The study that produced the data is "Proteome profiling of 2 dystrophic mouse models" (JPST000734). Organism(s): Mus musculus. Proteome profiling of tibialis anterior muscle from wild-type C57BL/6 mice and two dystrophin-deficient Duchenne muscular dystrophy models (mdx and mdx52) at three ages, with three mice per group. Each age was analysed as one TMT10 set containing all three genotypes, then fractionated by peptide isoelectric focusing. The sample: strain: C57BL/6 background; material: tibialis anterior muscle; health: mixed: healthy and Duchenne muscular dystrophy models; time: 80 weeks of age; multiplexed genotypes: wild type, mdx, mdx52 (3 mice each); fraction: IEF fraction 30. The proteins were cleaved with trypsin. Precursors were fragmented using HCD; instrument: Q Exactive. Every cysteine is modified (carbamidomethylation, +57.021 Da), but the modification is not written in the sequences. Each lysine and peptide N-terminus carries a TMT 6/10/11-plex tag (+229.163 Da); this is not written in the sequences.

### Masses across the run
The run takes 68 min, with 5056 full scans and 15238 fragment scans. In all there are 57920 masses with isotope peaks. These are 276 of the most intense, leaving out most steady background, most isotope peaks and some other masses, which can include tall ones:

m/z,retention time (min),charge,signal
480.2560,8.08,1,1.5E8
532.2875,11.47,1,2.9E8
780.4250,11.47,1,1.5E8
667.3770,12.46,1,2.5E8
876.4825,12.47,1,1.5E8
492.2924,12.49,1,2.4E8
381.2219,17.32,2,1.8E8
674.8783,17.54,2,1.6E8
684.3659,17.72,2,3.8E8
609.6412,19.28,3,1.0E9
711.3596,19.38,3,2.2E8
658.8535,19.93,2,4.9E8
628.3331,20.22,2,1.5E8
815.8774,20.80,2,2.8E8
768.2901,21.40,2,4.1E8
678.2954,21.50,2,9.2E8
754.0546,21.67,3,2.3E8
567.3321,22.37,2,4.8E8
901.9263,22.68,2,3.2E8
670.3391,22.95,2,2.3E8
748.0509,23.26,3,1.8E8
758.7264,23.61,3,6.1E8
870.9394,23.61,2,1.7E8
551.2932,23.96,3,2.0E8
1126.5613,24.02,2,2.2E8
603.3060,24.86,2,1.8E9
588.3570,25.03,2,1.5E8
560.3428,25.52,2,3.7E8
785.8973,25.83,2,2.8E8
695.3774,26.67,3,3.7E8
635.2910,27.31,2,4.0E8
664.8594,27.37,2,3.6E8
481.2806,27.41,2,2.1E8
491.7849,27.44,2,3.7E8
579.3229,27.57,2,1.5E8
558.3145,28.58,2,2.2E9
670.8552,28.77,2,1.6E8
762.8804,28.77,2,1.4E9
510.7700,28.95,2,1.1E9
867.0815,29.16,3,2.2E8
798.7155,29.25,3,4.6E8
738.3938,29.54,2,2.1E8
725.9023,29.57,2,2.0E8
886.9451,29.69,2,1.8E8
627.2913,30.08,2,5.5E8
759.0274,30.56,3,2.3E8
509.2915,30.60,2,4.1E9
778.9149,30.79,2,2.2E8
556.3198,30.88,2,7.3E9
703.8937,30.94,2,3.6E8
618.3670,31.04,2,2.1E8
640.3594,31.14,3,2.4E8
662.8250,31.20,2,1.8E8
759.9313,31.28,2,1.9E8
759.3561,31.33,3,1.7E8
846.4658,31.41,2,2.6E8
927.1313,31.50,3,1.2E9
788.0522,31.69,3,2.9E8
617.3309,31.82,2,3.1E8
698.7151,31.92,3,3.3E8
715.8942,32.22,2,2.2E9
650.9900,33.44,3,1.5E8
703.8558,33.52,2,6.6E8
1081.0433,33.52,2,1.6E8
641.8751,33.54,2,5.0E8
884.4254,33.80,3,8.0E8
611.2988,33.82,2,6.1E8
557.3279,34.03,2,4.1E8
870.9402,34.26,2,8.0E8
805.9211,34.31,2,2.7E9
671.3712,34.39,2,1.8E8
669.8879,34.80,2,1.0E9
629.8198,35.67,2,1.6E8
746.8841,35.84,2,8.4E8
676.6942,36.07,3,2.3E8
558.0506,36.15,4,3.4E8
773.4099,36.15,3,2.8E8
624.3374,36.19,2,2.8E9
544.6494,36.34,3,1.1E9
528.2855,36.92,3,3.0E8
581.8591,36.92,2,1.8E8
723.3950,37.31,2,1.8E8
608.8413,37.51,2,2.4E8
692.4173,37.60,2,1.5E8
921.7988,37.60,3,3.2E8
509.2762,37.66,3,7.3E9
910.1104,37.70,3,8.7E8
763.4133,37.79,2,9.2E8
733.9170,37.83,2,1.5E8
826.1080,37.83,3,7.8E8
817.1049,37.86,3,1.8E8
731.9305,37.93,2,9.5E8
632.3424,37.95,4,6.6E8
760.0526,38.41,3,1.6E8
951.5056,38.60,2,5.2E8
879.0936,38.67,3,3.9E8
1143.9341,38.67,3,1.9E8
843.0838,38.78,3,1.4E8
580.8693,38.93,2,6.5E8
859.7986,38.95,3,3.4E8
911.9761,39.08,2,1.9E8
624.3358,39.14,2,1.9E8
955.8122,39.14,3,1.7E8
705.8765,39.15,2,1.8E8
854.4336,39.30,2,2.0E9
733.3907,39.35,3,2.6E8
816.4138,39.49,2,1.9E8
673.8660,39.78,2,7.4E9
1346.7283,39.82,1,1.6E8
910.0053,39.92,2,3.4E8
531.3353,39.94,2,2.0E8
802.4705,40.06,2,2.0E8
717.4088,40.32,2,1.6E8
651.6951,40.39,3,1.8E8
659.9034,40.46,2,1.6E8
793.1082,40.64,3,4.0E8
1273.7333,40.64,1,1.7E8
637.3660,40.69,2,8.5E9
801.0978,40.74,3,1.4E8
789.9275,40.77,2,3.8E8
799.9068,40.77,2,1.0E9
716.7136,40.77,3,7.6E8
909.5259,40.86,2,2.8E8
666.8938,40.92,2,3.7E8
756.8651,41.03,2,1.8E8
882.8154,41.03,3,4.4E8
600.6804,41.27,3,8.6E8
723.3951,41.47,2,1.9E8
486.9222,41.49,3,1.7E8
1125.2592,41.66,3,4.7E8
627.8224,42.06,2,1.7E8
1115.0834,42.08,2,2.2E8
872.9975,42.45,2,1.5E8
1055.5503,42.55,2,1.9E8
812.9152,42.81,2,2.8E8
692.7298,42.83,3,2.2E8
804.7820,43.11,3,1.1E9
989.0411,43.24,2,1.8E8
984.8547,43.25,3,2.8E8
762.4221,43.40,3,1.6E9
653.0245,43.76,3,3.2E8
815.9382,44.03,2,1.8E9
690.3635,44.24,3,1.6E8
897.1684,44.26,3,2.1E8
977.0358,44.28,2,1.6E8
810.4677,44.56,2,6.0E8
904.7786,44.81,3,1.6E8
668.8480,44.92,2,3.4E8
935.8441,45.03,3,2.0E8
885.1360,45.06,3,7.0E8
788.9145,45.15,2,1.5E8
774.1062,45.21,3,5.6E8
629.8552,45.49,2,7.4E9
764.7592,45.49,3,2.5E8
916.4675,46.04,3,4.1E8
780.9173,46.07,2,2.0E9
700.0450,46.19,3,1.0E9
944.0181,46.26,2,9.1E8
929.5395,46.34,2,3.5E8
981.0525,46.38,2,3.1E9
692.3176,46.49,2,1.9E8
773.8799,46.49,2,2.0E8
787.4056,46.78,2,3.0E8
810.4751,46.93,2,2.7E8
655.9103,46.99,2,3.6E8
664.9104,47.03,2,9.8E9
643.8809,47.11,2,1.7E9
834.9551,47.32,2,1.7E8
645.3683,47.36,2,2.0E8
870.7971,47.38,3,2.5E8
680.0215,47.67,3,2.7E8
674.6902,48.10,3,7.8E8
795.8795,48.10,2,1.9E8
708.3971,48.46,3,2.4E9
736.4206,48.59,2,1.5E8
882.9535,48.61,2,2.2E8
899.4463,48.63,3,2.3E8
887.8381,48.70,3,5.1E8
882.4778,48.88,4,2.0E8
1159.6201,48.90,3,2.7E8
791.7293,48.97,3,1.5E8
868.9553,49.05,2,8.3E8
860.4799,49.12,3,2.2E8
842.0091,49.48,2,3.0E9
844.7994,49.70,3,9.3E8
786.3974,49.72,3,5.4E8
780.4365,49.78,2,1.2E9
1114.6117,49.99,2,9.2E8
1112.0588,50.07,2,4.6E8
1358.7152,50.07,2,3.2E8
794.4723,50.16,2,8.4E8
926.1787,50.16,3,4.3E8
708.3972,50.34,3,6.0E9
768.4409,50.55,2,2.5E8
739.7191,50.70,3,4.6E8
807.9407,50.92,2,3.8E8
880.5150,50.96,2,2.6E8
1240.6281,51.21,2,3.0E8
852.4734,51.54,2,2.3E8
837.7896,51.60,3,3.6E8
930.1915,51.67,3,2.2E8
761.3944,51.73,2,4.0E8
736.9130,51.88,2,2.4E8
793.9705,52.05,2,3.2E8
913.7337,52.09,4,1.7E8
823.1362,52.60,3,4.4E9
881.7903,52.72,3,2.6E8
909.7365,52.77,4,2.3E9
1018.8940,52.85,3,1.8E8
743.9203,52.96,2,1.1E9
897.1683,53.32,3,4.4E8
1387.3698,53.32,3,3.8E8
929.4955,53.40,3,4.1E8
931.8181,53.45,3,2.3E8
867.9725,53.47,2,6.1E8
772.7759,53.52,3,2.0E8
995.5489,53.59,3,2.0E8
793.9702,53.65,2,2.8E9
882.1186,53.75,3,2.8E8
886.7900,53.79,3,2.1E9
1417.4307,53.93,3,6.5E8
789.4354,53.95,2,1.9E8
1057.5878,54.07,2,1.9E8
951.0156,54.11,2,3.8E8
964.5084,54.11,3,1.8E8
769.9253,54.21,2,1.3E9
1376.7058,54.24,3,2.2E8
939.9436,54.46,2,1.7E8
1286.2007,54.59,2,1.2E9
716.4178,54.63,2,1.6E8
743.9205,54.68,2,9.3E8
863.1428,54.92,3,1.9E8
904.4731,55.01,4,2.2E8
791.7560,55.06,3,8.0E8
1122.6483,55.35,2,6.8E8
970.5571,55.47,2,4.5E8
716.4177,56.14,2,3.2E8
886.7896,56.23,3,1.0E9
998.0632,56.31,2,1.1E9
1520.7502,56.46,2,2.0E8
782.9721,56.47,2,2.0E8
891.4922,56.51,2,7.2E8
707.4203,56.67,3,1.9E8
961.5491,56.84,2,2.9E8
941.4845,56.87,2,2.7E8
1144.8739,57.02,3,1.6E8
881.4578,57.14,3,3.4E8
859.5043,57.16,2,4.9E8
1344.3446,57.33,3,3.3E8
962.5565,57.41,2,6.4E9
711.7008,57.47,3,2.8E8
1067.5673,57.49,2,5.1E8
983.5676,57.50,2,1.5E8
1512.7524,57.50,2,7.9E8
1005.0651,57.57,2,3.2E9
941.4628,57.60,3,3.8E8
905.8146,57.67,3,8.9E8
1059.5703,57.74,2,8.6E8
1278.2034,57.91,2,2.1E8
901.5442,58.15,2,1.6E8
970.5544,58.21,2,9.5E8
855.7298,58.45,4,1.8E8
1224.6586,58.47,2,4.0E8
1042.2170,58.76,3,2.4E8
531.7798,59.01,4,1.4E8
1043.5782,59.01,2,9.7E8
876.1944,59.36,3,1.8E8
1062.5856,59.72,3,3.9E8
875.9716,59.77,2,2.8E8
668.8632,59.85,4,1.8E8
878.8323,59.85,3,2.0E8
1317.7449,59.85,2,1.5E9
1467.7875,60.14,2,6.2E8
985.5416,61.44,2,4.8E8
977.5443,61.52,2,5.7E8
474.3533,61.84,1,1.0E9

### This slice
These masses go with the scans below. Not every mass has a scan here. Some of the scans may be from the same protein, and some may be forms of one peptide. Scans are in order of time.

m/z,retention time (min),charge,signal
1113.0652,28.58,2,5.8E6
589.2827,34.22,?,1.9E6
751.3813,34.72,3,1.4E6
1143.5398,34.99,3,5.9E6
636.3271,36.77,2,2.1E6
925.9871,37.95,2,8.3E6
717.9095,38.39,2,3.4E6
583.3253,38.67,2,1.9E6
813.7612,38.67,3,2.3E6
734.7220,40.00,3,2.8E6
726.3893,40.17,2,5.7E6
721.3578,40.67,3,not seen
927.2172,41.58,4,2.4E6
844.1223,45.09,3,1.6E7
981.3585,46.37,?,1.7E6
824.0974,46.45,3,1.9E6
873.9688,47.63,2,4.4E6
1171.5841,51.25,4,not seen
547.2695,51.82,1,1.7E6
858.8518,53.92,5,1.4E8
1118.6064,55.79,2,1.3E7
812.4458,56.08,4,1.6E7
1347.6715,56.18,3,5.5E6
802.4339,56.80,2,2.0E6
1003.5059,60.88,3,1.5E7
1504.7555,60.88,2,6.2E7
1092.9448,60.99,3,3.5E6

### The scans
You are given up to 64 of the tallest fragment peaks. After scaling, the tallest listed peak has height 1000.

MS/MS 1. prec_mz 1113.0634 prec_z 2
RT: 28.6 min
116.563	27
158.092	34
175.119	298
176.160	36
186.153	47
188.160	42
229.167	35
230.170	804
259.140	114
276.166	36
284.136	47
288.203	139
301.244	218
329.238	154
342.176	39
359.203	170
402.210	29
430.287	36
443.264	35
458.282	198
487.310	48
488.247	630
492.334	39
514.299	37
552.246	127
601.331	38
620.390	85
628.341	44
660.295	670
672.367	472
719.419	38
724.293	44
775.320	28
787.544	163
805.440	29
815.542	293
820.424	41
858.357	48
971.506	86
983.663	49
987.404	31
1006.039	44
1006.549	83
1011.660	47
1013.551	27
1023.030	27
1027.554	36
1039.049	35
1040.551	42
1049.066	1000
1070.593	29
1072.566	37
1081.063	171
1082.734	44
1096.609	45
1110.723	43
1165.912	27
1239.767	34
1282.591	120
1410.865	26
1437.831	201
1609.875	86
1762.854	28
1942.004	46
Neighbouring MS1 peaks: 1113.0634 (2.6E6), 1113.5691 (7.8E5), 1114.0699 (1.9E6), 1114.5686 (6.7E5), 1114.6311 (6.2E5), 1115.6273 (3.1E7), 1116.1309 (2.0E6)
Proposed peptide: VEKPVVEM(ox)DGDEM(ox)TR (prob. 99%)
Source protein: Isocitrate dehydrogenase [NADP], mitochondrial (Idh2, P54071)
Fragment assignments: 175.119 y1, 276.166 y2, 552.246 y4, 724.293 y6, 329.238 b1, 458.282 b2, 815.542 b3, 1011.660 b5, 1110.723 b6, 1239.767 b7, 620.390 b7²⁺, 158.092 y1-NH3, 259.140 y2-NH3, 359.203 y3-CH4SO, 488.247 y4-CH4SO, 660.295 y6-CH4SO, 775.320 y7-CH4SO, 1437.831 b9-CH4SO, 1609.875 b11-CH4SO, 301.244 a1, 430.287 a2, 787.544 a3, 983.663 a5, 1082.734 a6, 1081.063 precursor-CH4SO²⁺, 230.170 tag ion

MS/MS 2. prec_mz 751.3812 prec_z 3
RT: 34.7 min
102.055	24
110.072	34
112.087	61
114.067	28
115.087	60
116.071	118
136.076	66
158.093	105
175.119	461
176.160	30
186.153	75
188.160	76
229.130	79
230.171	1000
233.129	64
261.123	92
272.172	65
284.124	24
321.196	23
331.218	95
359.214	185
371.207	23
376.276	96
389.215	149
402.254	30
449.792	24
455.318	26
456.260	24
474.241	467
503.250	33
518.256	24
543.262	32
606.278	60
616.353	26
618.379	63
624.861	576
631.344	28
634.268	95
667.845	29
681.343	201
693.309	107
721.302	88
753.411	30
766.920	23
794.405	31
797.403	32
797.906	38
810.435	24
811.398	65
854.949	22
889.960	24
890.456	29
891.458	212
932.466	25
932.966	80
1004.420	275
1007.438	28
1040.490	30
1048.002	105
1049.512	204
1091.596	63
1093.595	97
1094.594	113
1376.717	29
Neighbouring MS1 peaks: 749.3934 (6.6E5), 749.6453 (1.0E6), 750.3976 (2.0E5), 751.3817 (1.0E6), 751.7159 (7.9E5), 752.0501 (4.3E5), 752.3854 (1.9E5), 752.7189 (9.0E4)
Proposed peptide: EDCSPADKPYIEE(me)AR (prob. 90%)
Source protein: Carboxymethylenebutenolidase homolog (Cmbl, Q8R1G2)
Fragment assignments: 175.119 y1, 389.215 y3, 518.256 y4, 631.344 y5, 794.405 y6, 891.458 y7, 624.861 y8²⁺, 889.960 y13²⁺, 359.214 b1, 474.241 b2, 634.268 b3, 721.302 b4, 1004.420 b7, 681.343 b8²⁺, 811.398 b10²⁺, 932.466 b12²⁺, 158.093 y1-NH3, 229.130 y2-NH3, 371.207 y3-H2O, 616.353 y8-NH3²⁺, 331.218 a1, 606.278 a3, 693.309 a4, 233.129 PY-CO internal, 261.123 PY internal, 284.124 PAD internal, 455.318 KP internal, 503.250 PYIE internal, 618.379 KPY internal, 102.055 immonium E, 112.087 immonium R-NH3, 136.076 immonium Y, 230.171 tag ion, 890.456 y13²⁺ M+1

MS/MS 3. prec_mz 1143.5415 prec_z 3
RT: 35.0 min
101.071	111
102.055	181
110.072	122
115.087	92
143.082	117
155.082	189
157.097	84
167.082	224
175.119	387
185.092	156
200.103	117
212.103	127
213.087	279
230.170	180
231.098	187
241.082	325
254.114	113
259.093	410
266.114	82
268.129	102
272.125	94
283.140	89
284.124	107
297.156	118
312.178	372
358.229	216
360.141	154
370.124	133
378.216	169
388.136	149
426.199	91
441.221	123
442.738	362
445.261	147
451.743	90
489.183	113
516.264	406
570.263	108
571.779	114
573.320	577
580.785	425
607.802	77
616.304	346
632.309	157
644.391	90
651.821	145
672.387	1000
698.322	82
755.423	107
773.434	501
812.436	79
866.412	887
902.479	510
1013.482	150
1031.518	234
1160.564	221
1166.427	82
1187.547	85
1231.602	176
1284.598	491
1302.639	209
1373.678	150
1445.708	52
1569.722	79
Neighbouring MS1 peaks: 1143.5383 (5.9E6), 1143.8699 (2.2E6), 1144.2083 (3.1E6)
Proposed peptide: QSQVTEEEAAAAQTEGPSTPSSFPAQEEHR (prob. 99%)
Source protein: A-kinase anchor protein 12 (Akap12, Q9WTQ5)
Fragment assignments: 175.119 y1, 312.178 y2, 441.221 y3, 570.263 y4, 698.322 y5, 866.412 y7, 1013.482 y8, 1187.547 y10, 1284.598 y11, 1569.722 y14, 358.229 b1, 445.261 b2, 573.320 b3, 672.387 b4, 773.434 b5, 902.479 b6, 1031.518 b7, 1160.564 b8, 1231.602 b9, 1302.639 b10, 1373.678 b11, 755.423 b5-H2O, 644.391 a4, 115.087 AA-CO internal, 143.082 AA internal, 155.082 GP internal, 157.097 PS-CO internal, 167.082 PS-H2O internal, 185.092 PS internal, 200.103 AQ internal, 213.087 TE-H2O internal, 231.098 TE internal, 241.082 EE-H2O internal, 254.114 EAA-H2O internal, 259.093 EE internal, 266.114 EGP-H2O internal, 272.125 EAA internal, 284.124 EGP internal, 297.156 PAQ internal, 360.141 TEE internal, 370.124 EEE-H2O internal, 388.136 EEE internal, 426.199 PAQE internal, 489.183 TEEE internal, 101.071 immonium Q, 102.055 immonium E, 110.072 immonium H, 230.170 tag ion

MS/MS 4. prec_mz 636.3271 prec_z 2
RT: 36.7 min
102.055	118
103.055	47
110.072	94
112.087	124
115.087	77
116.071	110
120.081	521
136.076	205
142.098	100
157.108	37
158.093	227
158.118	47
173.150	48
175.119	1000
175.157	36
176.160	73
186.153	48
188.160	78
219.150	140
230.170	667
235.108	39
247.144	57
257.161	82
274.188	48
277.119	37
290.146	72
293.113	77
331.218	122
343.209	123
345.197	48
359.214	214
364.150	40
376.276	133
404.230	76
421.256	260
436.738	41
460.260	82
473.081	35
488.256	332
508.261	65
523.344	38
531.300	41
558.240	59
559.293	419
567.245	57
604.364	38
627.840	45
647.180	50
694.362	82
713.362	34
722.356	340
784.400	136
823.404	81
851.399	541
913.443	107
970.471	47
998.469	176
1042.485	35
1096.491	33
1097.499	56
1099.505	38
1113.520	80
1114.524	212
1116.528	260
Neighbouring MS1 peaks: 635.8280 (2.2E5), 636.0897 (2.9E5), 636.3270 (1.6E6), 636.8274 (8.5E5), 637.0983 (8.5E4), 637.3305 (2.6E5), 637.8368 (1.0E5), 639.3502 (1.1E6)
Proposed peptide: EEAYEFVR (prob. 99%)
Source protein: N-alpha-acetyltransferase 16, NatA auxiliary subunit (Naa16, Q9DBB4)
Fragment assignments: 175.119 y1, 274.188 y2, 421.256 y3, 713.362 y5, 784.400 y6, 913.443 y7, 359.214 b1, 488.256 b2, 559.293 b3, 722.356 b4, 851.399 b5, 998.469 b6, 157.108 y1-H2O, 158.093 y1-NH3, 257.161 y2-NH3, 404.230 y3-NH3, 331.218 a1, 460.260 a2, 531.300 a3, 694.362 a4, 823.404 a5, 970.471 a6, 219.150 FV-CO internal, 235.108 AY internal, 247.144 FV internal, 277.119 EF internal, 293.113 YE internal, 364.150 EAY internal, 102.055 immonium E, 112.087 immonium R-NH3, 120.081 immonium F, 136.076 immonium Y, 230.170 tag ion

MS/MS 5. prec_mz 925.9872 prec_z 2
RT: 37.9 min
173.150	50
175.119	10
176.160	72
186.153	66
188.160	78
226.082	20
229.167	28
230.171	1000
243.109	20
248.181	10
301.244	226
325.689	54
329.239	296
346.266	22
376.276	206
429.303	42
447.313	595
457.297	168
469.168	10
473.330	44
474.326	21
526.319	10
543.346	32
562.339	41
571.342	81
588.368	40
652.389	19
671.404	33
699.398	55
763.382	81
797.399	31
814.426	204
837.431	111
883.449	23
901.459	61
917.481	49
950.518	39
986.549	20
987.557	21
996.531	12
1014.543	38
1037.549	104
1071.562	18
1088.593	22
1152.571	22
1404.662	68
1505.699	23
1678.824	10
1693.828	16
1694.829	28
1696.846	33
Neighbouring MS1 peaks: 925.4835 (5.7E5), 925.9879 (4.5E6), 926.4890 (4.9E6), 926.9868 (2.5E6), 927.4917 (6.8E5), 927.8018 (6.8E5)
Proposed peptide: VQNQDSLGW(diox)DAK (prob. 90%)
Source protein: Iron-sulfur clusters transporter ABCB7, mitochondrial (Abcb7, Q61102)
Fragment assignments: 376.276 y1, 447.313 y2, 562.339 y3, 837.431 y5, 950.518 y6, 1037.549 y7, 1152.571 y8, 329.239 b1, 457.297 b2, 571.342 b3, 699.398 b4, 814.426 b5, 901.459 b6, 1014.543 b7, 1071.562 b8, 1404.662 b10, 763.382 y4-NH3, 1505.699 y11-NH3, 797.399 b5-NH3, 883.449 b6-H2O, 996.531 b7-H2O, 301.244 a1, 429.303 a2, 543.346 a3, 671.404 a4, 986.549 a7, 917.481 precursor-NH3²⁺, 243.109 QN internal, 230.171 tag ion, 987.557 a7 M+1

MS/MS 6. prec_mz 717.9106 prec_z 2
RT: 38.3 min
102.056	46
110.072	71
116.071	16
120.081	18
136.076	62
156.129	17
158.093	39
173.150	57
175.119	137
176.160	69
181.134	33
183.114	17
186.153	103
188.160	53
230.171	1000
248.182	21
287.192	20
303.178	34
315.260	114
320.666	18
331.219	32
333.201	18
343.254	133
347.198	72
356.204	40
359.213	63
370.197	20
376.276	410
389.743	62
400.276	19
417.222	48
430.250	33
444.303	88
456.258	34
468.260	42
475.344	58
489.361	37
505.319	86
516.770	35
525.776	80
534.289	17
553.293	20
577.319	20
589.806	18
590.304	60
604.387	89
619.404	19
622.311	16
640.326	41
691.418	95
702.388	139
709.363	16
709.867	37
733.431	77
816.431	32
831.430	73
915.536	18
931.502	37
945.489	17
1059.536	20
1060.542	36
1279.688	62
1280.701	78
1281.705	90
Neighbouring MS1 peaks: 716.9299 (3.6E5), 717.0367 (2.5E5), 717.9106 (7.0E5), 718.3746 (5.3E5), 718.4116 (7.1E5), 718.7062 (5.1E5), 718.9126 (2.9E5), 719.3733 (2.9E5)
Proposed peptide: LTE(me)DEVEK (prob. 70%); LTED(me)EVEK (prob. 20%)
Same sequence; the site is what is uncertain.
Source protein: Myosin light chain 3 (Myl3, P09542)
Fragment assignments, assuming the first: 376.276 y1, 505.319 y2, 604.387 y3, 733.431 y4, 343.254 b1, 444.303 b2, 702.388 b4, 831.430 b5, 1059.536 b7, 315.260 a1, 102.056 immonium E, 230.171 tag ion

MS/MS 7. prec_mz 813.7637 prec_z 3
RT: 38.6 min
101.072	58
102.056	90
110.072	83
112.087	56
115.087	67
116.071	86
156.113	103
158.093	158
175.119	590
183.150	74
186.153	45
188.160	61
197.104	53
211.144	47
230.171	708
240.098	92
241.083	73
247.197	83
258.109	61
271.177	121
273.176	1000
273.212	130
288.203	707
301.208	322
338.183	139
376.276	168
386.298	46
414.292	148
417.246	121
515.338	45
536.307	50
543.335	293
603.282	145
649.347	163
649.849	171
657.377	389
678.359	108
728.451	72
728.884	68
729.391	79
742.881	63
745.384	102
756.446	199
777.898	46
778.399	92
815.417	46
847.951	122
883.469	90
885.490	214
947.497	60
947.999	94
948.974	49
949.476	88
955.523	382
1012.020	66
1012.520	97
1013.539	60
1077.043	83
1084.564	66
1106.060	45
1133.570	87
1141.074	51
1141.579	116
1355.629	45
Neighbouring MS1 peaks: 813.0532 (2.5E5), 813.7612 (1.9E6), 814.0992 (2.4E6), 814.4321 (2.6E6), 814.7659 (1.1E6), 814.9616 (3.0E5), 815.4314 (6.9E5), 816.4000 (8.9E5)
Proposed peptide: ALENVEQEGREPLAQEELR (prob. 99%)
Source protein: FYVE, RhoGEF and PH domain-containing protein 5 (Fgd5, Q80UZ0)
Fragment assignments: 175.119 y1, 288.203 y2, 417.246 y3, 745.384 y6, 955.523 y8, 1084.564 y9, 649.347 y11²⁺, 777.898 y13²⁺, 948.974 y16²⁺, 301.208 b1, 414.292 b2, 543.335 b3, 657.377 b4, 756.446 b5, 885.490 b6, 1013.539 b7, 678.359 b10²⁺, 742.881 b11²⁺, 847.951 b13²⁺, 883.469 b14²⁺, 947.497 b15²⁺, 1012.020 b16²⁺, 158.093 y1-NH3, 271.177 y2-NH3, 273.212 a1, 386.298 a2, 515.338 a3, 728.451 a5, 183.150 PL-CO internal, 211.144 PL internal, 240.098 EQ-H2O internal, 258.109 EQ internal, 101.072 immonium Q, 102.056 immonium E, 112.087 immonium R-NH3, 230.171 tag ion, 649.849 y11²⁺ M+1, 947.999 b15²⁺ M+1, 949.476 y16²⁺ M+1, 1012.520 b16²⁺ M+1

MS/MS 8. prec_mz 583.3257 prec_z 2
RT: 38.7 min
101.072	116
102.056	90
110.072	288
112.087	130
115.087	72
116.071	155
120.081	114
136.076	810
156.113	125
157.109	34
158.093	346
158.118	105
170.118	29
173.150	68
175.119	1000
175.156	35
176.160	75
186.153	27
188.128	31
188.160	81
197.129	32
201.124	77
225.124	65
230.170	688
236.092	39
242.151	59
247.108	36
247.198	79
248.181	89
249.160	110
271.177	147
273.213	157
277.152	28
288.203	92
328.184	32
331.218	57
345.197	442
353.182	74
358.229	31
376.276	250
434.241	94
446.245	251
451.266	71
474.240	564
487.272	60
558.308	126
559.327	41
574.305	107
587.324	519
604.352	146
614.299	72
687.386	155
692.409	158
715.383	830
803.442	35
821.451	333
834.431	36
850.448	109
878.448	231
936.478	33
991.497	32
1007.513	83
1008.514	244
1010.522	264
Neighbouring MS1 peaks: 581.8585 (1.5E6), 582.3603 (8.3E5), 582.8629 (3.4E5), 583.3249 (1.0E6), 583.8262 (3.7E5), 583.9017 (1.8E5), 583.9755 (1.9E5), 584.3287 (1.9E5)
Proposed peptide: DELQYLR (prob. 99%)
Source protein: Sorting nexin-14 (Snx14, Q8BHY8)
Fragment assignments: 175.119 y1, 288.203 y2, 451.266 y3, 692.409 y5, 821.451 y6, 345.197 b1, 474.240 b2, 587.324 b3, 715.383 b4, 878.448 b5, 157.109 y1-H2O, 158.093 y1-NH3, 271.177 y2-NH3, 434.241 y3-NH3, 803.442 y6-H2O, 446.245 a2, 559.327 a3, 687.386 a4, 850.448 a5, 242.151 LQ internal, 249.160 YL-CO internal, 277.152 YL internal, 101.072 immonium Q, 102.056 immonium E, 112.087 immonium R-NH3, 136.076 immonium Y, 230.170 tag ion

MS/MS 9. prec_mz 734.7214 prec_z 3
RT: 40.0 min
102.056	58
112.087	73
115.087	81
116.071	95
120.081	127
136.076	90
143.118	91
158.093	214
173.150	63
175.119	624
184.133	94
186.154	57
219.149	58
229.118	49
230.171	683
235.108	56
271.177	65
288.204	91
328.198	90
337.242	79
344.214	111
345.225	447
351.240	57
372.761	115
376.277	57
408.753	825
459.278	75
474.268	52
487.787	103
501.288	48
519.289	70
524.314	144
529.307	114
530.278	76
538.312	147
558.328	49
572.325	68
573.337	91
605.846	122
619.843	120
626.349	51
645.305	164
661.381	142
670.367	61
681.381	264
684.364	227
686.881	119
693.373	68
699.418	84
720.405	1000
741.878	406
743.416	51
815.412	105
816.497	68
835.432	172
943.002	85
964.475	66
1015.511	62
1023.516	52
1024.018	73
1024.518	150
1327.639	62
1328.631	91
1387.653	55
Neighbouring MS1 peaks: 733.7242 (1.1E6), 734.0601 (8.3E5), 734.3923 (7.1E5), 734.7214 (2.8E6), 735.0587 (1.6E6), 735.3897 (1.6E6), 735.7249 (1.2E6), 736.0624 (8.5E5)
Proposed peptide: NKDTGTYEDFVEGLR (prob. 99%)
Source protein: Myosin light chain 3 (Myl3, P09542)
Fragment assignments: 175.119 y1, 288.204 y2, 345.225 y3, 474.268 y4, 573.337 y5, 720.405 y6, 835.432 y7, 964.475 y8, 344.214 b1, 351.240 b2²⁺, 816.497 b3, 408.753 b3²⁺, 459.278 b4²⁺, 487.787 b5²⁺, 538.312 b6²⁺, 619.843 b7²⁺, 684.364 b8²⁺, 741.878 b9²⁺, 815.412 b10²⁺, 158.093 y1-NH3, 271.177 y2-NH3, 328.198 y3-NH3, 529.307 b6-H2O²⁺, 229.118 VE internal, 102.056 immonium E, 112.087 immonium R-NH3, 120.081 immonium F, 136.076 immonium Y, 230.171 tag ion

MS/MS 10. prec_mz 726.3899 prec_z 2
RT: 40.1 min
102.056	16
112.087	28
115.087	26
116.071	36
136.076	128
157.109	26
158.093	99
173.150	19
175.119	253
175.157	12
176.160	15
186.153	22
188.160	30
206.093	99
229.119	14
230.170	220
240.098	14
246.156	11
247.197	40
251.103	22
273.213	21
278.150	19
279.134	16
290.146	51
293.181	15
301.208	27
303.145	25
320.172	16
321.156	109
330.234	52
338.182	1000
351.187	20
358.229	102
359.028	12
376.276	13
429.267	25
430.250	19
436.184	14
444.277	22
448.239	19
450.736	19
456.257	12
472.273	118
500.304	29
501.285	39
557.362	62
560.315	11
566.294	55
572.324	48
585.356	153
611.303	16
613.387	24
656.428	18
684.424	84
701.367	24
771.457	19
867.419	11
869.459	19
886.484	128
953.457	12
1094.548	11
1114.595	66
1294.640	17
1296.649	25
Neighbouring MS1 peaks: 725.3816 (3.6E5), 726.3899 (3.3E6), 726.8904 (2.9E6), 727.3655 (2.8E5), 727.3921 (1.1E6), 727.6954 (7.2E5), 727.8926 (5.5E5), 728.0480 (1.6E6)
Proposed peptide: AQALASDLDYR (prob. 99%)
Source protein: Nebulin-related-anchoring protein (Nrap, Q80XB4)
Fragment assignments: 175.119 y1, 338.182 y2, 566.294 y4, 301.208 b1, 429.267 b2, 500.304 b3, 613.387 b4, 684.424 b5, 771.457 b6, 886.484 b7, 1114.595 b9, 157.109 y1-H2O, 158.093 y1-NH3, 320.172 y2-H2O, 321.156 y2-NH3, 436.184 y3-NH3, 869.459 b7-NH3, 273.213 a1, 656.428 a5, 229.119 DL internal, 112.087 immonium R-NH3, 136.076 immonium Y, 230.170 tag ion

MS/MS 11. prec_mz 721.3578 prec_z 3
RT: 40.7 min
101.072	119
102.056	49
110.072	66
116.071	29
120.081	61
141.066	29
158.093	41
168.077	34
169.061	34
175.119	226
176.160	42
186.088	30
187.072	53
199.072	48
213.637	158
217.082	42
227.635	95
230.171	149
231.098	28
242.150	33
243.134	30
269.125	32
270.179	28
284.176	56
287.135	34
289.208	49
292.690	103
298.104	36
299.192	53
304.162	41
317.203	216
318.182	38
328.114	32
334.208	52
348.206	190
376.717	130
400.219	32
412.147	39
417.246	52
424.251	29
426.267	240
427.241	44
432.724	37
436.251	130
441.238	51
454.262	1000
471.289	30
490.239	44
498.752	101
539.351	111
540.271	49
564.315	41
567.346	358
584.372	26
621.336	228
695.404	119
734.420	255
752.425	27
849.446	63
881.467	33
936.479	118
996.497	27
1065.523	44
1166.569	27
Proposed peptide: SHLQGEDTESDLGFLER (prob. 99%)
Source protein: Immunoglobulin-like and fibronectin type III domain-containing protein 1 (Igfn1, Q3KNY0)
Fragment assignments: 175.119 y1, 304.162 y2, 417.246 y3, 564.315 y4, 621.336 y5, 734.420 y6, 849.446 y7, 936.479 y8, 1065.523 y9, 1166.569 y10, 317.203 b1, 454.262 b2, 227.635 b2²⁺, 567.346 b3, 284.176 b3²⁺, 695.404 b4, 348.206 b4²⁺, 752.425 b5, 376.717 b5²⁺, 881.467 b6, 441.238 b6²⁺, 996.497 b7, 498.752 b7²⁺, 158.093 y1-NH3, 287.135 y2-NH3, 400.219 y3-NH3, 436.251 b2-H2O, 432.724 b6-NH3²⁺, 490.239 b7-NH3²⁺, 540.271 b8-H2O²⁺, 289.208 a1, 426.267 a2, 539.351 a3, 169.061 GE-H2O internal, 186.088 QG internal, 187.072 GE internal, 199.072 DT-H2O internal, 217.082 DT internal, 231.098 TE internal, 242.150 LQ internal, 243.134 LE internal, 318.182 LGF internal, 101.072 immonium Q, 102.056 immonium E, 110.072 immonium H, 120.081 immonium F, 230.171 tag ion

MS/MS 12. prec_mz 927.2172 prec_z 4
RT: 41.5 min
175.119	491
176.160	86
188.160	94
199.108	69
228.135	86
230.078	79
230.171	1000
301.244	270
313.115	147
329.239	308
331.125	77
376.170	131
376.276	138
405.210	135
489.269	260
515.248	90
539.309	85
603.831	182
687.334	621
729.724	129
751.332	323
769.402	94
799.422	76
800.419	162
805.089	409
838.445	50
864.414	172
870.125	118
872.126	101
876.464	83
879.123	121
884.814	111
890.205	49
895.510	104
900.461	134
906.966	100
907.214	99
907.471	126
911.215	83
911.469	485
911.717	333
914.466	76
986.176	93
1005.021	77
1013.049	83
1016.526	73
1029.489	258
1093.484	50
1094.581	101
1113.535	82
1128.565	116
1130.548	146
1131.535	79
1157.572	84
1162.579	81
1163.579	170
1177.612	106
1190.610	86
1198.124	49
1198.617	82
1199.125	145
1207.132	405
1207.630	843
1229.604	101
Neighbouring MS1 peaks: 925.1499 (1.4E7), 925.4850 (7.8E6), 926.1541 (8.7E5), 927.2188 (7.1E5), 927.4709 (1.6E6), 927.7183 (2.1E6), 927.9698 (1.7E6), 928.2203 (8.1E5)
Proposed peptide: VCM(ox)DLNDTVPEYKETTEESVKETER (prob. 99%)
Source protein: Guanine deaminase (Gda, Q9R111)
Fragment assignments: 175.119 y1, 405.210 y3, 539.309 y7²⁺, 603.831 y8²⁺, 769.402 y11²⁺, 729.724 y14³⁺, 1207.132 y16²⁺, 805.089 y16³⁺, 329.239 b1, 489.269 b2, 751.332 b4, 864.414 b5, 1093.484 b7, 1198.124 y16-H2O²⁺, 1198.617 y16-NH3²⁺, 687.334 b4-CH4SO, 800.419 b5-CH4SO, 914.466 b6-CH4SO, 1029.489 b7-CH4SO, 1229.604 b9-CH4SO, 301.244 a1, 911.215 precursor-CH4SO⁴⁺, 313.115 NDT-H2O internal, 331.125 NDT internal, 876.464 PEYKE internal, 230.171 tag ion, 1199.125 y16-NH3²⁺ M+1, 1207.630 y16²⁺ M+1

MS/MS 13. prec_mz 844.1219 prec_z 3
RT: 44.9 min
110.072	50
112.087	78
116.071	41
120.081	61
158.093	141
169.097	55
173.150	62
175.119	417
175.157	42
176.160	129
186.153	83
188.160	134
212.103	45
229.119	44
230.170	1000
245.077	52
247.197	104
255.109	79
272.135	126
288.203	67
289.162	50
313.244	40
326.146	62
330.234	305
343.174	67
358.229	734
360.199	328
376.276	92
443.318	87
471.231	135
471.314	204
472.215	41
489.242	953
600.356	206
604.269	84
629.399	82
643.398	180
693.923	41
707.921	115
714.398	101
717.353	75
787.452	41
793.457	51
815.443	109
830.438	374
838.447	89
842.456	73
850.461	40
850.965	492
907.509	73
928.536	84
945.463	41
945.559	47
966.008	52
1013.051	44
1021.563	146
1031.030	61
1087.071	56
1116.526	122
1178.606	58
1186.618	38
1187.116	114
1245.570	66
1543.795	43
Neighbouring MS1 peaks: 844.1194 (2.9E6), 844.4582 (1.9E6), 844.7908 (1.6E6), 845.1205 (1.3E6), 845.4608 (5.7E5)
Proposed peptide: QIENTLKEGNDILDEANR (prob. 99%)
Source protein: Laminin subunit alpha-2 (Lama2, Q60675)
Fragment assignments: 175.119 y1, 289.162 y2, 360.199 y3, 489.242 y4, 604.269 y5, 717.353 y6, 830.438 y7, 945.463 y8, 1116.526 y10, 1245.570 y11, 966.008 y15²⁺, 1087.071 y17²⁺, 358.229 b1, 471.314 b2, 600.356 b3, 714.398 b4, 815.443 b5, 928.536 b6, 643.398 b7²⁺, 707.921 b8²⁺, 793.457 b10²⁺, 850.965 b11²⁺, 907.509 b12²⁺, 1021.563 b14²⁺, 158.093 y1-NH3, 272.135 y2-NH3, 343.174 y3-NH3, 471.231 y4-H2O, 472.215 y4-NH3, 842.456 b11-NH3²⁺, 1013.051 b14-NH3²⁺, 330.234 a1, 443.318 a2, 787.452 a5, 838.447 precursor-NH3³⁺, 229.119 DI internal, 245.077 DE internal, 112.087 immonium R-NH3, 230.170 tag ion

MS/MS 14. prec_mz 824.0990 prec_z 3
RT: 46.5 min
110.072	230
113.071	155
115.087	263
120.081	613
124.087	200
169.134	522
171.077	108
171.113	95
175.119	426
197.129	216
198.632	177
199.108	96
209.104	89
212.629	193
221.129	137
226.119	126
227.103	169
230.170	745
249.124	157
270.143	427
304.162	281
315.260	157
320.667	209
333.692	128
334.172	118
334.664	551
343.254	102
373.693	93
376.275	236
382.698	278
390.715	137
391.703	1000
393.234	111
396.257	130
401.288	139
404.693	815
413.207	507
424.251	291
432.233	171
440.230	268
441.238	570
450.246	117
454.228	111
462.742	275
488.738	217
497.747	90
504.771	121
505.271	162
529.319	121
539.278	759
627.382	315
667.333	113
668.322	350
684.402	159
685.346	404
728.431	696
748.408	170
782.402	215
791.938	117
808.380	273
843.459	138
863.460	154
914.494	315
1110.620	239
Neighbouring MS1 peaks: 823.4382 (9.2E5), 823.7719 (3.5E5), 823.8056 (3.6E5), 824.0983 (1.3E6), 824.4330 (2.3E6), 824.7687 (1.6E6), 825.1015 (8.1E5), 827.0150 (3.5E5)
Proposed peptide: GHDERVSTFTPVADTPELLR at M+1 (prob. 90%)
Source protein: Nebulin-related-anchoring protein (Nrap, Q80XB4)
Fragment assignments: 175.119 y1, 401.288 y3, 627.382 y5, 728.431 y6, 843.459 y7, 914.494 y8, 1110.620 y10, 424.251 b2, 212.629 b2²⁺, 539.278 b3, 270.143 b3²⁺, 668.322 b4, 334.664 b4²⁺, 396.257 a2, 441.238 TPEL internal, 110.072 immonium H, 120.081 immonium F, 230.170 tag ion

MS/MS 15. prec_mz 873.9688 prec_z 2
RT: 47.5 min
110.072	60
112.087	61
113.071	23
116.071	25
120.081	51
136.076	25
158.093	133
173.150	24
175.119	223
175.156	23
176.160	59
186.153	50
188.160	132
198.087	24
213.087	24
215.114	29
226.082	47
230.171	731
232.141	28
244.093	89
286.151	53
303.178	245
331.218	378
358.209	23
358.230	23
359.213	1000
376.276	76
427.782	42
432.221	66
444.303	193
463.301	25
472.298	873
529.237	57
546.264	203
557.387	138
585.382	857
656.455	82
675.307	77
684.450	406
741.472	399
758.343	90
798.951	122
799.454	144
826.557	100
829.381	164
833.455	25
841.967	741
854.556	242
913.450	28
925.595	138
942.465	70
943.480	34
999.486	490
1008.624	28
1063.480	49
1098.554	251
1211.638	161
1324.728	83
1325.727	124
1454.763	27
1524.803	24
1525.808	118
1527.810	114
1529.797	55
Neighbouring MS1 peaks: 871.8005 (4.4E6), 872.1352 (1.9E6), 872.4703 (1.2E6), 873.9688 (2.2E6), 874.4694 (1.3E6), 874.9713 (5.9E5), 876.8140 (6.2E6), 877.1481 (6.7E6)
Proposed peptide: ELLVGIAM(ox)ENEAGR (prob. 99%)
Source protein: Activator of 90 kDa heat shock protein ATPase homolog 2 (Ahsa2, Q8N9S3)
Fragment assignments: 175.119 y1, 232.141 y2, 303.178 y3, 432.221 y4, 546.264 y5, 675.307 y6, 1063.480 y10, 359.213 b1, 472.298 b2, 585.382 b3, 684.450 b4, 741.472 b5, 854.556 b6, 925.595 b7, 158.093 y1-NH3, 215.114 y2-NH3, 286.151 y3-NH3, 529.237 y5-NH3, 758.343 y7-CH4SO, 829.381 y8-CH4SO, 942.465 y9-CH4SO, 999.486 y10-CH4SO, 1098.554 y11-CH4SO, 1211.638 y12-CH4SO, 1324.728 y13-CH4SO, 1008.624 b8-CH4SO, 331.218 a1, 444.303 a2, 557.387 a3, 656.455 a4, 826.557 a6, 841.967 precursor-CH4SO²⁺, 226.082 EN-H2O internal, 244.093 EN internal, 112.087 immonium R-NH3, 230.171 tag ion, 1325.727 y13-CH4SO M+1

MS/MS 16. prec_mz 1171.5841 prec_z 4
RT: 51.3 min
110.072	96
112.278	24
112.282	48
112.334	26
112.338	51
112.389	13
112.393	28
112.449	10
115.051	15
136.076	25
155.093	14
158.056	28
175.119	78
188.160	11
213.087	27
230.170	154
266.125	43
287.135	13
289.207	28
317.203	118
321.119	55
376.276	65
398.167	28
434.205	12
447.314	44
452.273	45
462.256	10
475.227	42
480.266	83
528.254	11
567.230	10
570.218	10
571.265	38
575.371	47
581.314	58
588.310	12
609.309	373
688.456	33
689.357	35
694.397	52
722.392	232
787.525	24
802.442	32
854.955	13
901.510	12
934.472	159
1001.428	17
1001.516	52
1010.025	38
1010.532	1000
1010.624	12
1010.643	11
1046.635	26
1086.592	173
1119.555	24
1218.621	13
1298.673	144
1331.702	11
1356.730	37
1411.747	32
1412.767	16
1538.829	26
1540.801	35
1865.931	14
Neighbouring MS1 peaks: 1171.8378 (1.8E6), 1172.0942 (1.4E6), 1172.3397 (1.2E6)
Proposed peptide: CYVALDFEQEM(ox)ATAASSSSLEKSYELPDGQVITIGNER (prob. 90%)
Source protein: Actin, cytoplasmic 2 (Actg1, P63260) (or a close relative)
Fragment assignments: 175.119 y1, 475.227 y4, 588.310 y5, 689.357 y6, 802.442 y7, 901.510 y8, 1086.592 y10, 1298.673 y12, 1411.747 y13, 1540.801 y14, 287.135 y2-NH3, 136.076 immonium Y, 230.170 tag ion

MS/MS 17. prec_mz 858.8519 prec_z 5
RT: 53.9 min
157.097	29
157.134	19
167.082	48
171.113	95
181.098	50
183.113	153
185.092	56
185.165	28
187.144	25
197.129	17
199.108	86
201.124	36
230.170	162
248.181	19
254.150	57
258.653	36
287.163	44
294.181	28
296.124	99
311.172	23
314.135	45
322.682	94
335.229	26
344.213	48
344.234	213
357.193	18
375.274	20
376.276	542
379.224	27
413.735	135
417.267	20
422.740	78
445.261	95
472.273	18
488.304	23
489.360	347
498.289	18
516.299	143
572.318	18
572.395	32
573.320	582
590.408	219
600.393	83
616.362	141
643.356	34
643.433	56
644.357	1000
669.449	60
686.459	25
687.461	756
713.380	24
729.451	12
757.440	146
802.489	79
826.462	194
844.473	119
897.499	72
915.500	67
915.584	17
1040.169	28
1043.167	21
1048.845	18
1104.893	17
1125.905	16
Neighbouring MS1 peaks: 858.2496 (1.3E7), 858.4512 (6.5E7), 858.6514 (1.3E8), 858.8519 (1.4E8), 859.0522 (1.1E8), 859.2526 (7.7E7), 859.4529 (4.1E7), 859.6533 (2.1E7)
Proposed peptide: no peptide assigned

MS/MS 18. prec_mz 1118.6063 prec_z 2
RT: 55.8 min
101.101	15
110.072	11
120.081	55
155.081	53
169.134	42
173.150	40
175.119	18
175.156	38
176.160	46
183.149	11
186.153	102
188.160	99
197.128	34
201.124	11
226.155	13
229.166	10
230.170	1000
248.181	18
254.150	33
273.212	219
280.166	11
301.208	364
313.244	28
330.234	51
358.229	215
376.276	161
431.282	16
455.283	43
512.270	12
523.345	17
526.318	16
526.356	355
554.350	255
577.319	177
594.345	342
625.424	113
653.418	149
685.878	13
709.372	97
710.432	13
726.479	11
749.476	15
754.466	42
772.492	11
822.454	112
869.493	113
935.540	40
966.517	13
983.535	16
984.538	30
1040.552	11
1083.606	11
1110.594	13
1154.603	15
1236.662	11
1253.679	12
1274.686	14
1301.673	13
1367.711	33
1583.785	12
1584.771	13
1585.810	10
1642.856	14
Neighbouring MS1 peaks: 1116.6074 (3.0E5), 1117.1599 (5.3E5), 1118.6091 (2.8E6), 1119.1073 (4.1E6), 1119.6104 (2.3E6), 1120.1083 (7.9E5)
Proposed peptide: AGPVVTDNGNFILDW(diox)K (prob. 90%)
Source protein: Ribose-5-phosphate isomerase (Rpia, P47968)
Fragment assignments: 376.276 y1, 594.345 y2, 709.372 y3, 822.454 y4, 935.540 y5, 1253.679 y8, 1367.711 y9, 1583.785 y11, 301.208 b1, 358.229 b2, 455.283 b3, 554.350 b4, 653.418 b5, 754.466 b6, 869.493 b7, 983.535 b8, 1040.552 b9, 1154.603 b10, 1301.673 b11, 1642.856 b14, 577.319 y2-NH3, 966.517 b8-NH3, 273.212 a1, 330.234 a2, 526.356 a4, 625.424 a5, 155.081 GP internal, 169.134 PV-CO internal, 197.128 PV internal, 201.124 VT internal, 254.150 GPV internal, 512.270 PVVTD internal, 120.081 immonium F, 230.170 tag ion

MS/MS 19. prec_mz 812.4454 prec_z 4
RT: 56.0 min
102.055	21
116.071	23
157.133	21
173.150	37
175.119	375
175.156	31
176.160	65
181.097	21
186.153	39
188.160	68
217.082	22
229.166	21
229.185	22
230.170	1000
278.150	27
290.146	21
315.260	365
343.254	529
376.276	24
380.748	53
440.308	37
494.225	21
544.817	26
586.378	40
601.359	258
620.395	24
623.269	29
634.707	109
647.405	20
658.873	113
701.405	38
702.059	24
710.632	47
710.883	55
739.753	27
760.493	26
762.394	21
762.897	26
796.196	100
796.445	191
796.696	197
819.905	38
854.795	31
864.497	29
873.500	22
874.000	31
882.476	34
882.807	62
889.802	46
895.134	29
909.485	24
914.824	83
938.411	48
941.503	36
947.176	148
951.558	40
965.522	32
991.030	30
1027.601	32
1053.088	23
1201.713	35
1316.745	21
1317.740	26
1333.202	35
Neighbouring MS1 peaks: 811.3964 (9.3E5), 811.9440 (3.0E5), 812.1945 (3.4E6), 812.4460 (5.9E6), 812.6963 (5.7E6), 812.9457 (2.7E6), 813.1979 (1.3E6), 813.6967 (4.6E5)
Proposed peptide: LPPM(ox)SEELSDKIDDLAQEIKDR at M+1 (prob. 90%); LPP(ox)MSEELSDKIDDLAQEIKDR at M+1 (prob. 10%)
Same sequence; the site is what is uncertain.
Source protein: Laminin subunit alpha-2 (Lama2, Q60675)
Fragment assignments, assuming the first: 175.119 y1, 290.146 y2, 647.405 y3, 760.493 y4, 380.748 y4²⁺, 544.817 y7²⁺, 1201.713 y8, 601.359 y8²⁺, 1316.745 y9, 658.873 y9²⁺, 951.558 y12²⁺, 634.707 y12³⁺, 702.059 y14³⁺, 739.753 y15³⁺, 854.795 y18³⁺, 343.254 b1, 440.308 b2, 965.522 b13²⁺, 620.395 b4-CH4SO, 315.260 a1, 796.196 precursor-CH4SO⁴⁺, 217.082 SE internal, 586.378 DKI internal, 701.405 DKID internal, 102.055 immonium E, 230.170 tag ion, 796.445 precursor-CH4SO⁴⁺ M+1, 796.696 precursor-CH4SO⁴⁺ M+2, 1317.740 y9 M+1

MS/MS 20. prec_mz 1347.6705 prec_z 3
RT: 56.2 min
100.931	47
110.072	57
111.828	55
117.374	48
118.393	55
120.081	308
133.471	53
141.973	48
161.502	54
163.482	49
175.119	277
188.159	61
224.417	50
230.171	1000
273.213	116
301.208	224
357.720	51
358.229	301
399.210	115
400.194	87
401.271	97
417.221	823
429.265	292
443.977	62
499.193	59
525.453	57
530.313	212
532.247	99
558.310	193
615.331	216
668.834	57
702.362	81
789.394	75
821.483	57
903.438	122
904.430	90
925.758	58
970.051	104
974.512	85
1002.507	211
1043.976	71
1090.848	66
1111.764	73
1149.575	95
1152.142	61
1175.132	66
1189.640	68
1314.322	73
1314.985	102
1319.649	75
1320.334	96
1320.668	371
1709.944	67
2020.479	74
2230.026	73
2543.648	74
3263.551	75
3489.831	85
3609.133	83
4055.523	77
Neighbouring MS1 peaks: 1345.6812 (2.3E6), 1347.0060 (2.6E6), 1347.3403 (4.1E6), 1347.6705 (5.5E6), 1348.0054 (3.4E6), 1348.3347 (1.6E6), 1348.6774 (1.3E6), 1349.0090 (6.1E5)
Proposed peptide: none found

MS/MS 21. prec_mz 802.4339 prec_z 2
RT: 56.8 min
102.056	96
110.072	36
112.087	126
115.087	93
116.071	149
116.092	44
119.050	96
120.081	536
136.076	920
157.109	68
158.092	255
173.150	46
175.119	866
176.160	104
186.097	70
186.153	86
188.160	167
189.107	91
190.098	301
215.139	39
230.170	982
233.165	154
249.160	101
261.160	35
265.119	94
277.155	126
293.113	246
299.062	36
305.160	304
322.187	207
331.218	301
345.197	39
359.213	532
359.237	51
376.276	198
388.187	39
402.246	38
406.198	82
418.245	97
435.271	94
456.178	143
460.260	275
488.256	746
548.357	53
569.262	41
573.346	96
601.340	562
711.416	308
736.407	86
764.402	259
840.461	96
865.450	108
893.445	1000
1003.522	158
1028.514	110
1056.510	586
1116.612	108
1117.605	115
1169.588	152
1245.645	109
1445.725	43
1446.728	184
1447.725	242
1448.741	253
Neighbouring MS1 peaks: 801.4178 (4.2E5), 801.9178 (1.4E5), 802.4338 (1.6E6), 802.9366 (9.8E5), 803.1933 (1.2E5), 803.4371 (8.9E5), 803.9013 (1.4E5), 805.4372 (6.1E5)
Proposed peptide: EEIYEYIIFR (prob. 99%)
Source protein: Protein LSM14 homolog B (Lsm14b, Q8CGC4)
Fragment assignments: 175.119 y1, 322.187 y2, 435.271 y3, 548.357 y4, 711.416 y5, 840.461 y6, 1003.522 y7, 1116.612 y8, 1245.645 y9, 359.213 b1, 488.256 b2, 601.340 b3, 764.402 b4, 893.445 b5, 1056.510 b6, 1169.588 b7, 157.109 y1-H2O, 158.092 y1-NH3, 305.160 y2-NH3, 418.245 y3-NH3, 331.218 a1, 460.260 a2, 573.346 a3, 736.407 a4, 865.450 a5, 1028.514 a6, 233.165 IF-CO internal, 249.160 IY-CO internal, 261.160 IF internal, 265.119 YE-CO internal, 277.155 IY internal, 293.113 YE internal, 388.187 EIY-H2O internal, 406.198 EIY internal, 456.178 YEY internal, 569.262 IYEY internal, 102.056 immonium E, 112.087 immonium R-NH3, 120.081 immonium F, 136.076 immonium Y, 230.170 tag ion

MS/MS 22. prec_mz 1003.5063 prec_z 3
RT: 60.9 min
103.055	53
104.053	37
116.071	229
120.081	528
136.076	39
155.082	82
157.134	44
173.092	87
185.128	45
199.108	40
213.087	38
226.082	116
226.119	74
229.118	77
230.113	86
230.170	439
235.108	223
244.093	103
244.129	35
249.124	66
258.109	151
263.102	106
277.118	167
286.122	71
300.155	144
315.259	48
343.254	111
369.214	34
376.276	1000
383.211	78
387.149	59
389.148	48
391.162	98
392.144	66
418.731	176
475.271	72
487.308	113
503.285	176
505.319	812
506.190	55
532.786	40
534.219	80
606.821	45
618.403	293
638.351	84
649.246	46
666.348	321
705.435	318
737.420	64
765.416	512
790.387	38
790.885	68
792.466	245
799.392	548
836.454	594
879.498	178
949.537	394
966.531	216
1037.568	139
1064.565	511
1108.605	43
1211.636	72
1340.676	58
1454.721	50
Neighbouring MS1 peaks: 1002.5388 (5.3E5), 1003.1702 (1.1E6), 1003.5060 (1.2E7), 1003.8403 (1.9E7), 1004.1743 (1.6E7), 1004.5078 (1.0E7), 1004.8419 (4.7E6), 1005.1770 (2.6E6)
Proposed peptide: LCYVALDFEQEMATAASSSSLEK (prob. 99%)
Source protein: Actin, cytoplasmic 2 (Actg1, P63260) (or a close relative)
Fragment assignments: 376.276 y1, 505.319 y2, 618.403 y3, 705.435 y4, 792.466 y5, 879.498 y6, 966.531 y7, 1037.568 y8, 1108.605 y9, 343.254 b1, 503.285 b2, 666.348 b3, 765.416 b4, 836.454 b5, 949.537 b6, 1064.565 b7, 1211.636 b8, 1340.676 b9, 487.308 y2-H2O, 315.259 a1, 638.351 a3, 737.420 a4, 155.082 AT-H2O internal, 157.134 AL-CO internal, 173.092 AT internal, 185.128 AL internal, 226.119 ATA-H2O internal, 229.118 LD internal, 230.113 AAS internal, 235.108 DF-CO internal, 244.129 ATA internal, 249.124 FE-CO internal, 258.109 EQ internal, 263.102 DF internal, 277.118 FE internal, 300.155 ALD internal, 387.149 EQE internal, 389.148 QEM internal, 392.144 DFE internal, 534.219 FEQE internal, 104.053 immonium M, 120.081 immonium F, 136.076 immonium Y, 230.170 tag ion

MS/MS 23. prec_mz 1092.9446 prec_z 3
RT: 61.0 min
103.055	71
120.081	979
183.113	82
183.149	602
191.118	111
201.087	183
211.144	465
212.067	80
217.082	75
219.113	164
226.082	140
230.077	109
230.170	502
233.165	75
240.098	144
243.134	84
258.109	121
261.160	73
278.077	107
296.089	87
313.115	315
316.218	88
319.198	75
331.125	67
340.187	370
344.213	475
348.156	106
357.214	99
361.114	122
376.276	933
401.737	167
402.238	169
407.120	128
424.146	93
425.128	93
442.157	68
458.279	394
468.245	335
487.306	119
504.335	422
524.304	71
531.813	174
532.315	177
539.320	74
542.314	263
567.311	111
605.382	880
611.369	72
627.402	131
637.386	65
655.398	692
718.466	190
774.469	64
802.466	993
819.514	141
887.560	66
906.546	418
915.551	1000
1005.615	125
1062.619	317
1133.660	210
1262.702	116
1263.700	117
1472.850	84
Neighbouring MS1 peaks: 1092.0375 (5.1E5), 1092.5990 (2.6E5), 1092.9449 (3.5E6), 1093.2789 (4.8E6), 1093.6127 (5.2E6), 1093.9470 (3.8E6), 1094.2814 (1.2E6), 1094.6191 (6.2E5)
Proposed peptide: NPTLFIFAENDTVIPLEQVSTLTQK (prob. 99%)
Source protein: Carboxymethylenebutenolidase homolog (Cmbl, Q8R1G2)
Fragment assignments: 376.276 y1, 504.335 y2, 605.382 y3, 718.466 y4, 819.514 y5, 906.546 y6, 1005.615 y7, 1472.850 y11, 344.213 b1, 542.314 b3, 655.398 b4, 802.466 b5, 915.551 b6, 1062.619 b7, 1133.660 b8, 1262.702 b9, 487.306 y2-NH3, 524.304 b3-H2O, 637.386 b4-H2O, 316.218 a1, 627.402 a4, 774.469 a5, 887.560 a6, 183.149 IP-CO internal, 191.118 FA-CO internal, 201.087 AE internal, 211.144 IP internal, 217.082 DT internal, 219.113 FA internal, 230.077 ND internal, 233.165 LF-CO internal, 240.098 EQ-H2O internal, 243.134 LE internal, 258.109 EQ internal, 261.160 LF internal, 313.115 NDT-H2O internal, 331.125 NDT internal, 340.187 PLE internal, 348.156 FAE internal, 468.245 PLEQ internal, 567.311 PLEQV internal, 120.081 immonium F, 230.170 tag ion, 1263.700 b9 M+1

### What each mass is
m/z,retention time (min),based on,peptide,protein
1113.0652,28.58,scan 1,VEKPVVEM(ox)DGDEM(ox)TR,Idh2
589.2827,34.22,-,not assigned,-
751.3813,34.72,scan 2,EDCSPADKPYIEE(me)AR,Cmbl
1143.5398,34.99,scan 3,QSQVTEEEAAAAQTEGPSTPSSFPAQEEHR,Akap12
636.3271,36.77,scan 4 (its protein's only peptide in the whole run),EEAYEFVR,Naa16 (rests on one peptide)
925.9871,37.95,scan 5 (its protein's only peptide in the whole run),VQNQDSLGW(diox)DAK,Abcb7 (rests on one peptide)
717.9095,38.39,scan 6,LTE(me)DEVEK (site uncertain),Myl3
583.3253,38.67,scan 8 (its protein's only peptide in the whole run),DELQYLR,Snx14 (rests on one peptide)
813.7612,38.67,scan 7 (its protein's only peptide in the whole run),ALENVEQEGREPLAQEELR,Fgd5 (rests on one peptide)
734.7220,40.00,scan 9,NKDTGTYEDFVEGLR,Myl3
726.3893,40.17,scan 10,AQALASDLDYR,Nrap
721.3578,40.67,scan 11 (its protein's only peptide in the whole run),SHLQGEDTESDLGFLER,Igfn1 (rests on one peptide)
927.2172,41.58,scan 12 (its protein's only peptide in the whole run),VCM(ox)DLNDTVPEYKETTEESVKETER,Gda (rests on one peptide)
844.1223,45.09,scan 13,QIENTLKEGNDILDEANR,Lama2
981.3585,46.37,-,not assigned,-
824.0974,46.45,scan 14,GHDERVSTFTPVADTPELLR at M+1,Nrap
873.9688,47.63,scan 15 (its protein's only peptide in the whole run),ELLVGIAM(ox)ENEAGR,Ahsa2 (rests on one peptide)
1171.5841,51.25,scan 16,CYVALDFEQEM(ox)ATAASSSSLEKSYELPDGQVITIGNER,Actg1 (or a close relative)
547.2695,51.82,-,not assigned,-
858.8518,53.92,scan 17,not assigned,-
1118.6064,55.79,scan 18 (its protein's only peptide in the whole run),AGPVVTDNGNFILDW(diox)K,Rpia (rests on one peptide)
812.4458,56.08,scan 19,LPPM(ox)SEELSDKIDDLAQEIKDR at M+1 (site uncertain),Lama2
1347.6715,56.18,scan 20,not assigned,-
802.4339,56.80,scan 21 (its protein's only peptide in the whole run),EEIYEYIIFR,Lsm14b (rests on one peptide)
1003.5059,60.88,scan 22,LCYVALDFEQEMATAASSSSLEK,Actg1 (or a close relative)
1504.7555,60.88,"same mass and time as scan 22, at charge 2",LCYVALDFEQEMATAASSSSLEK,Actg1 (or a close relative)
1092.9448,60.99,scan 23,NPTLFIFAENDTVIPLEQVSTLTQK,Cmbl

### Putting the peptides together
- Scans 2 and 23: 2 peptides of Carboxymethylenebutenolidase homolog (Cmbl, Q8R1G2). These scans cover residues 169-193 and 220-234 of its 245 residues.
- Scans 6 and 9: 2 peptides of Myosin light chain 3 (Myl3, P09542). These scans cover residues 133-147 and 173-180 of its 204 residues.
- Scans 10 and 14: 2 peptides of Nebulin-related-anchoring protein (Nrap, Q80XB4). These scans cover residues 194-213 and 640-650 of its 1728 residues.
- Scans 13 and 19: 2 peptides of Laminin subunit alpha-2 (Lama2, Q60675). These scans cover residues 1823-1840 and 1859-1880 of its 3118 residues.
- Scans 16 and 22: 2 peptides of Actin, cytoplasmic 2 (Actg1, P63260). These scans cover residues 216-254 of its 375 residues. Each could also come from a close relative.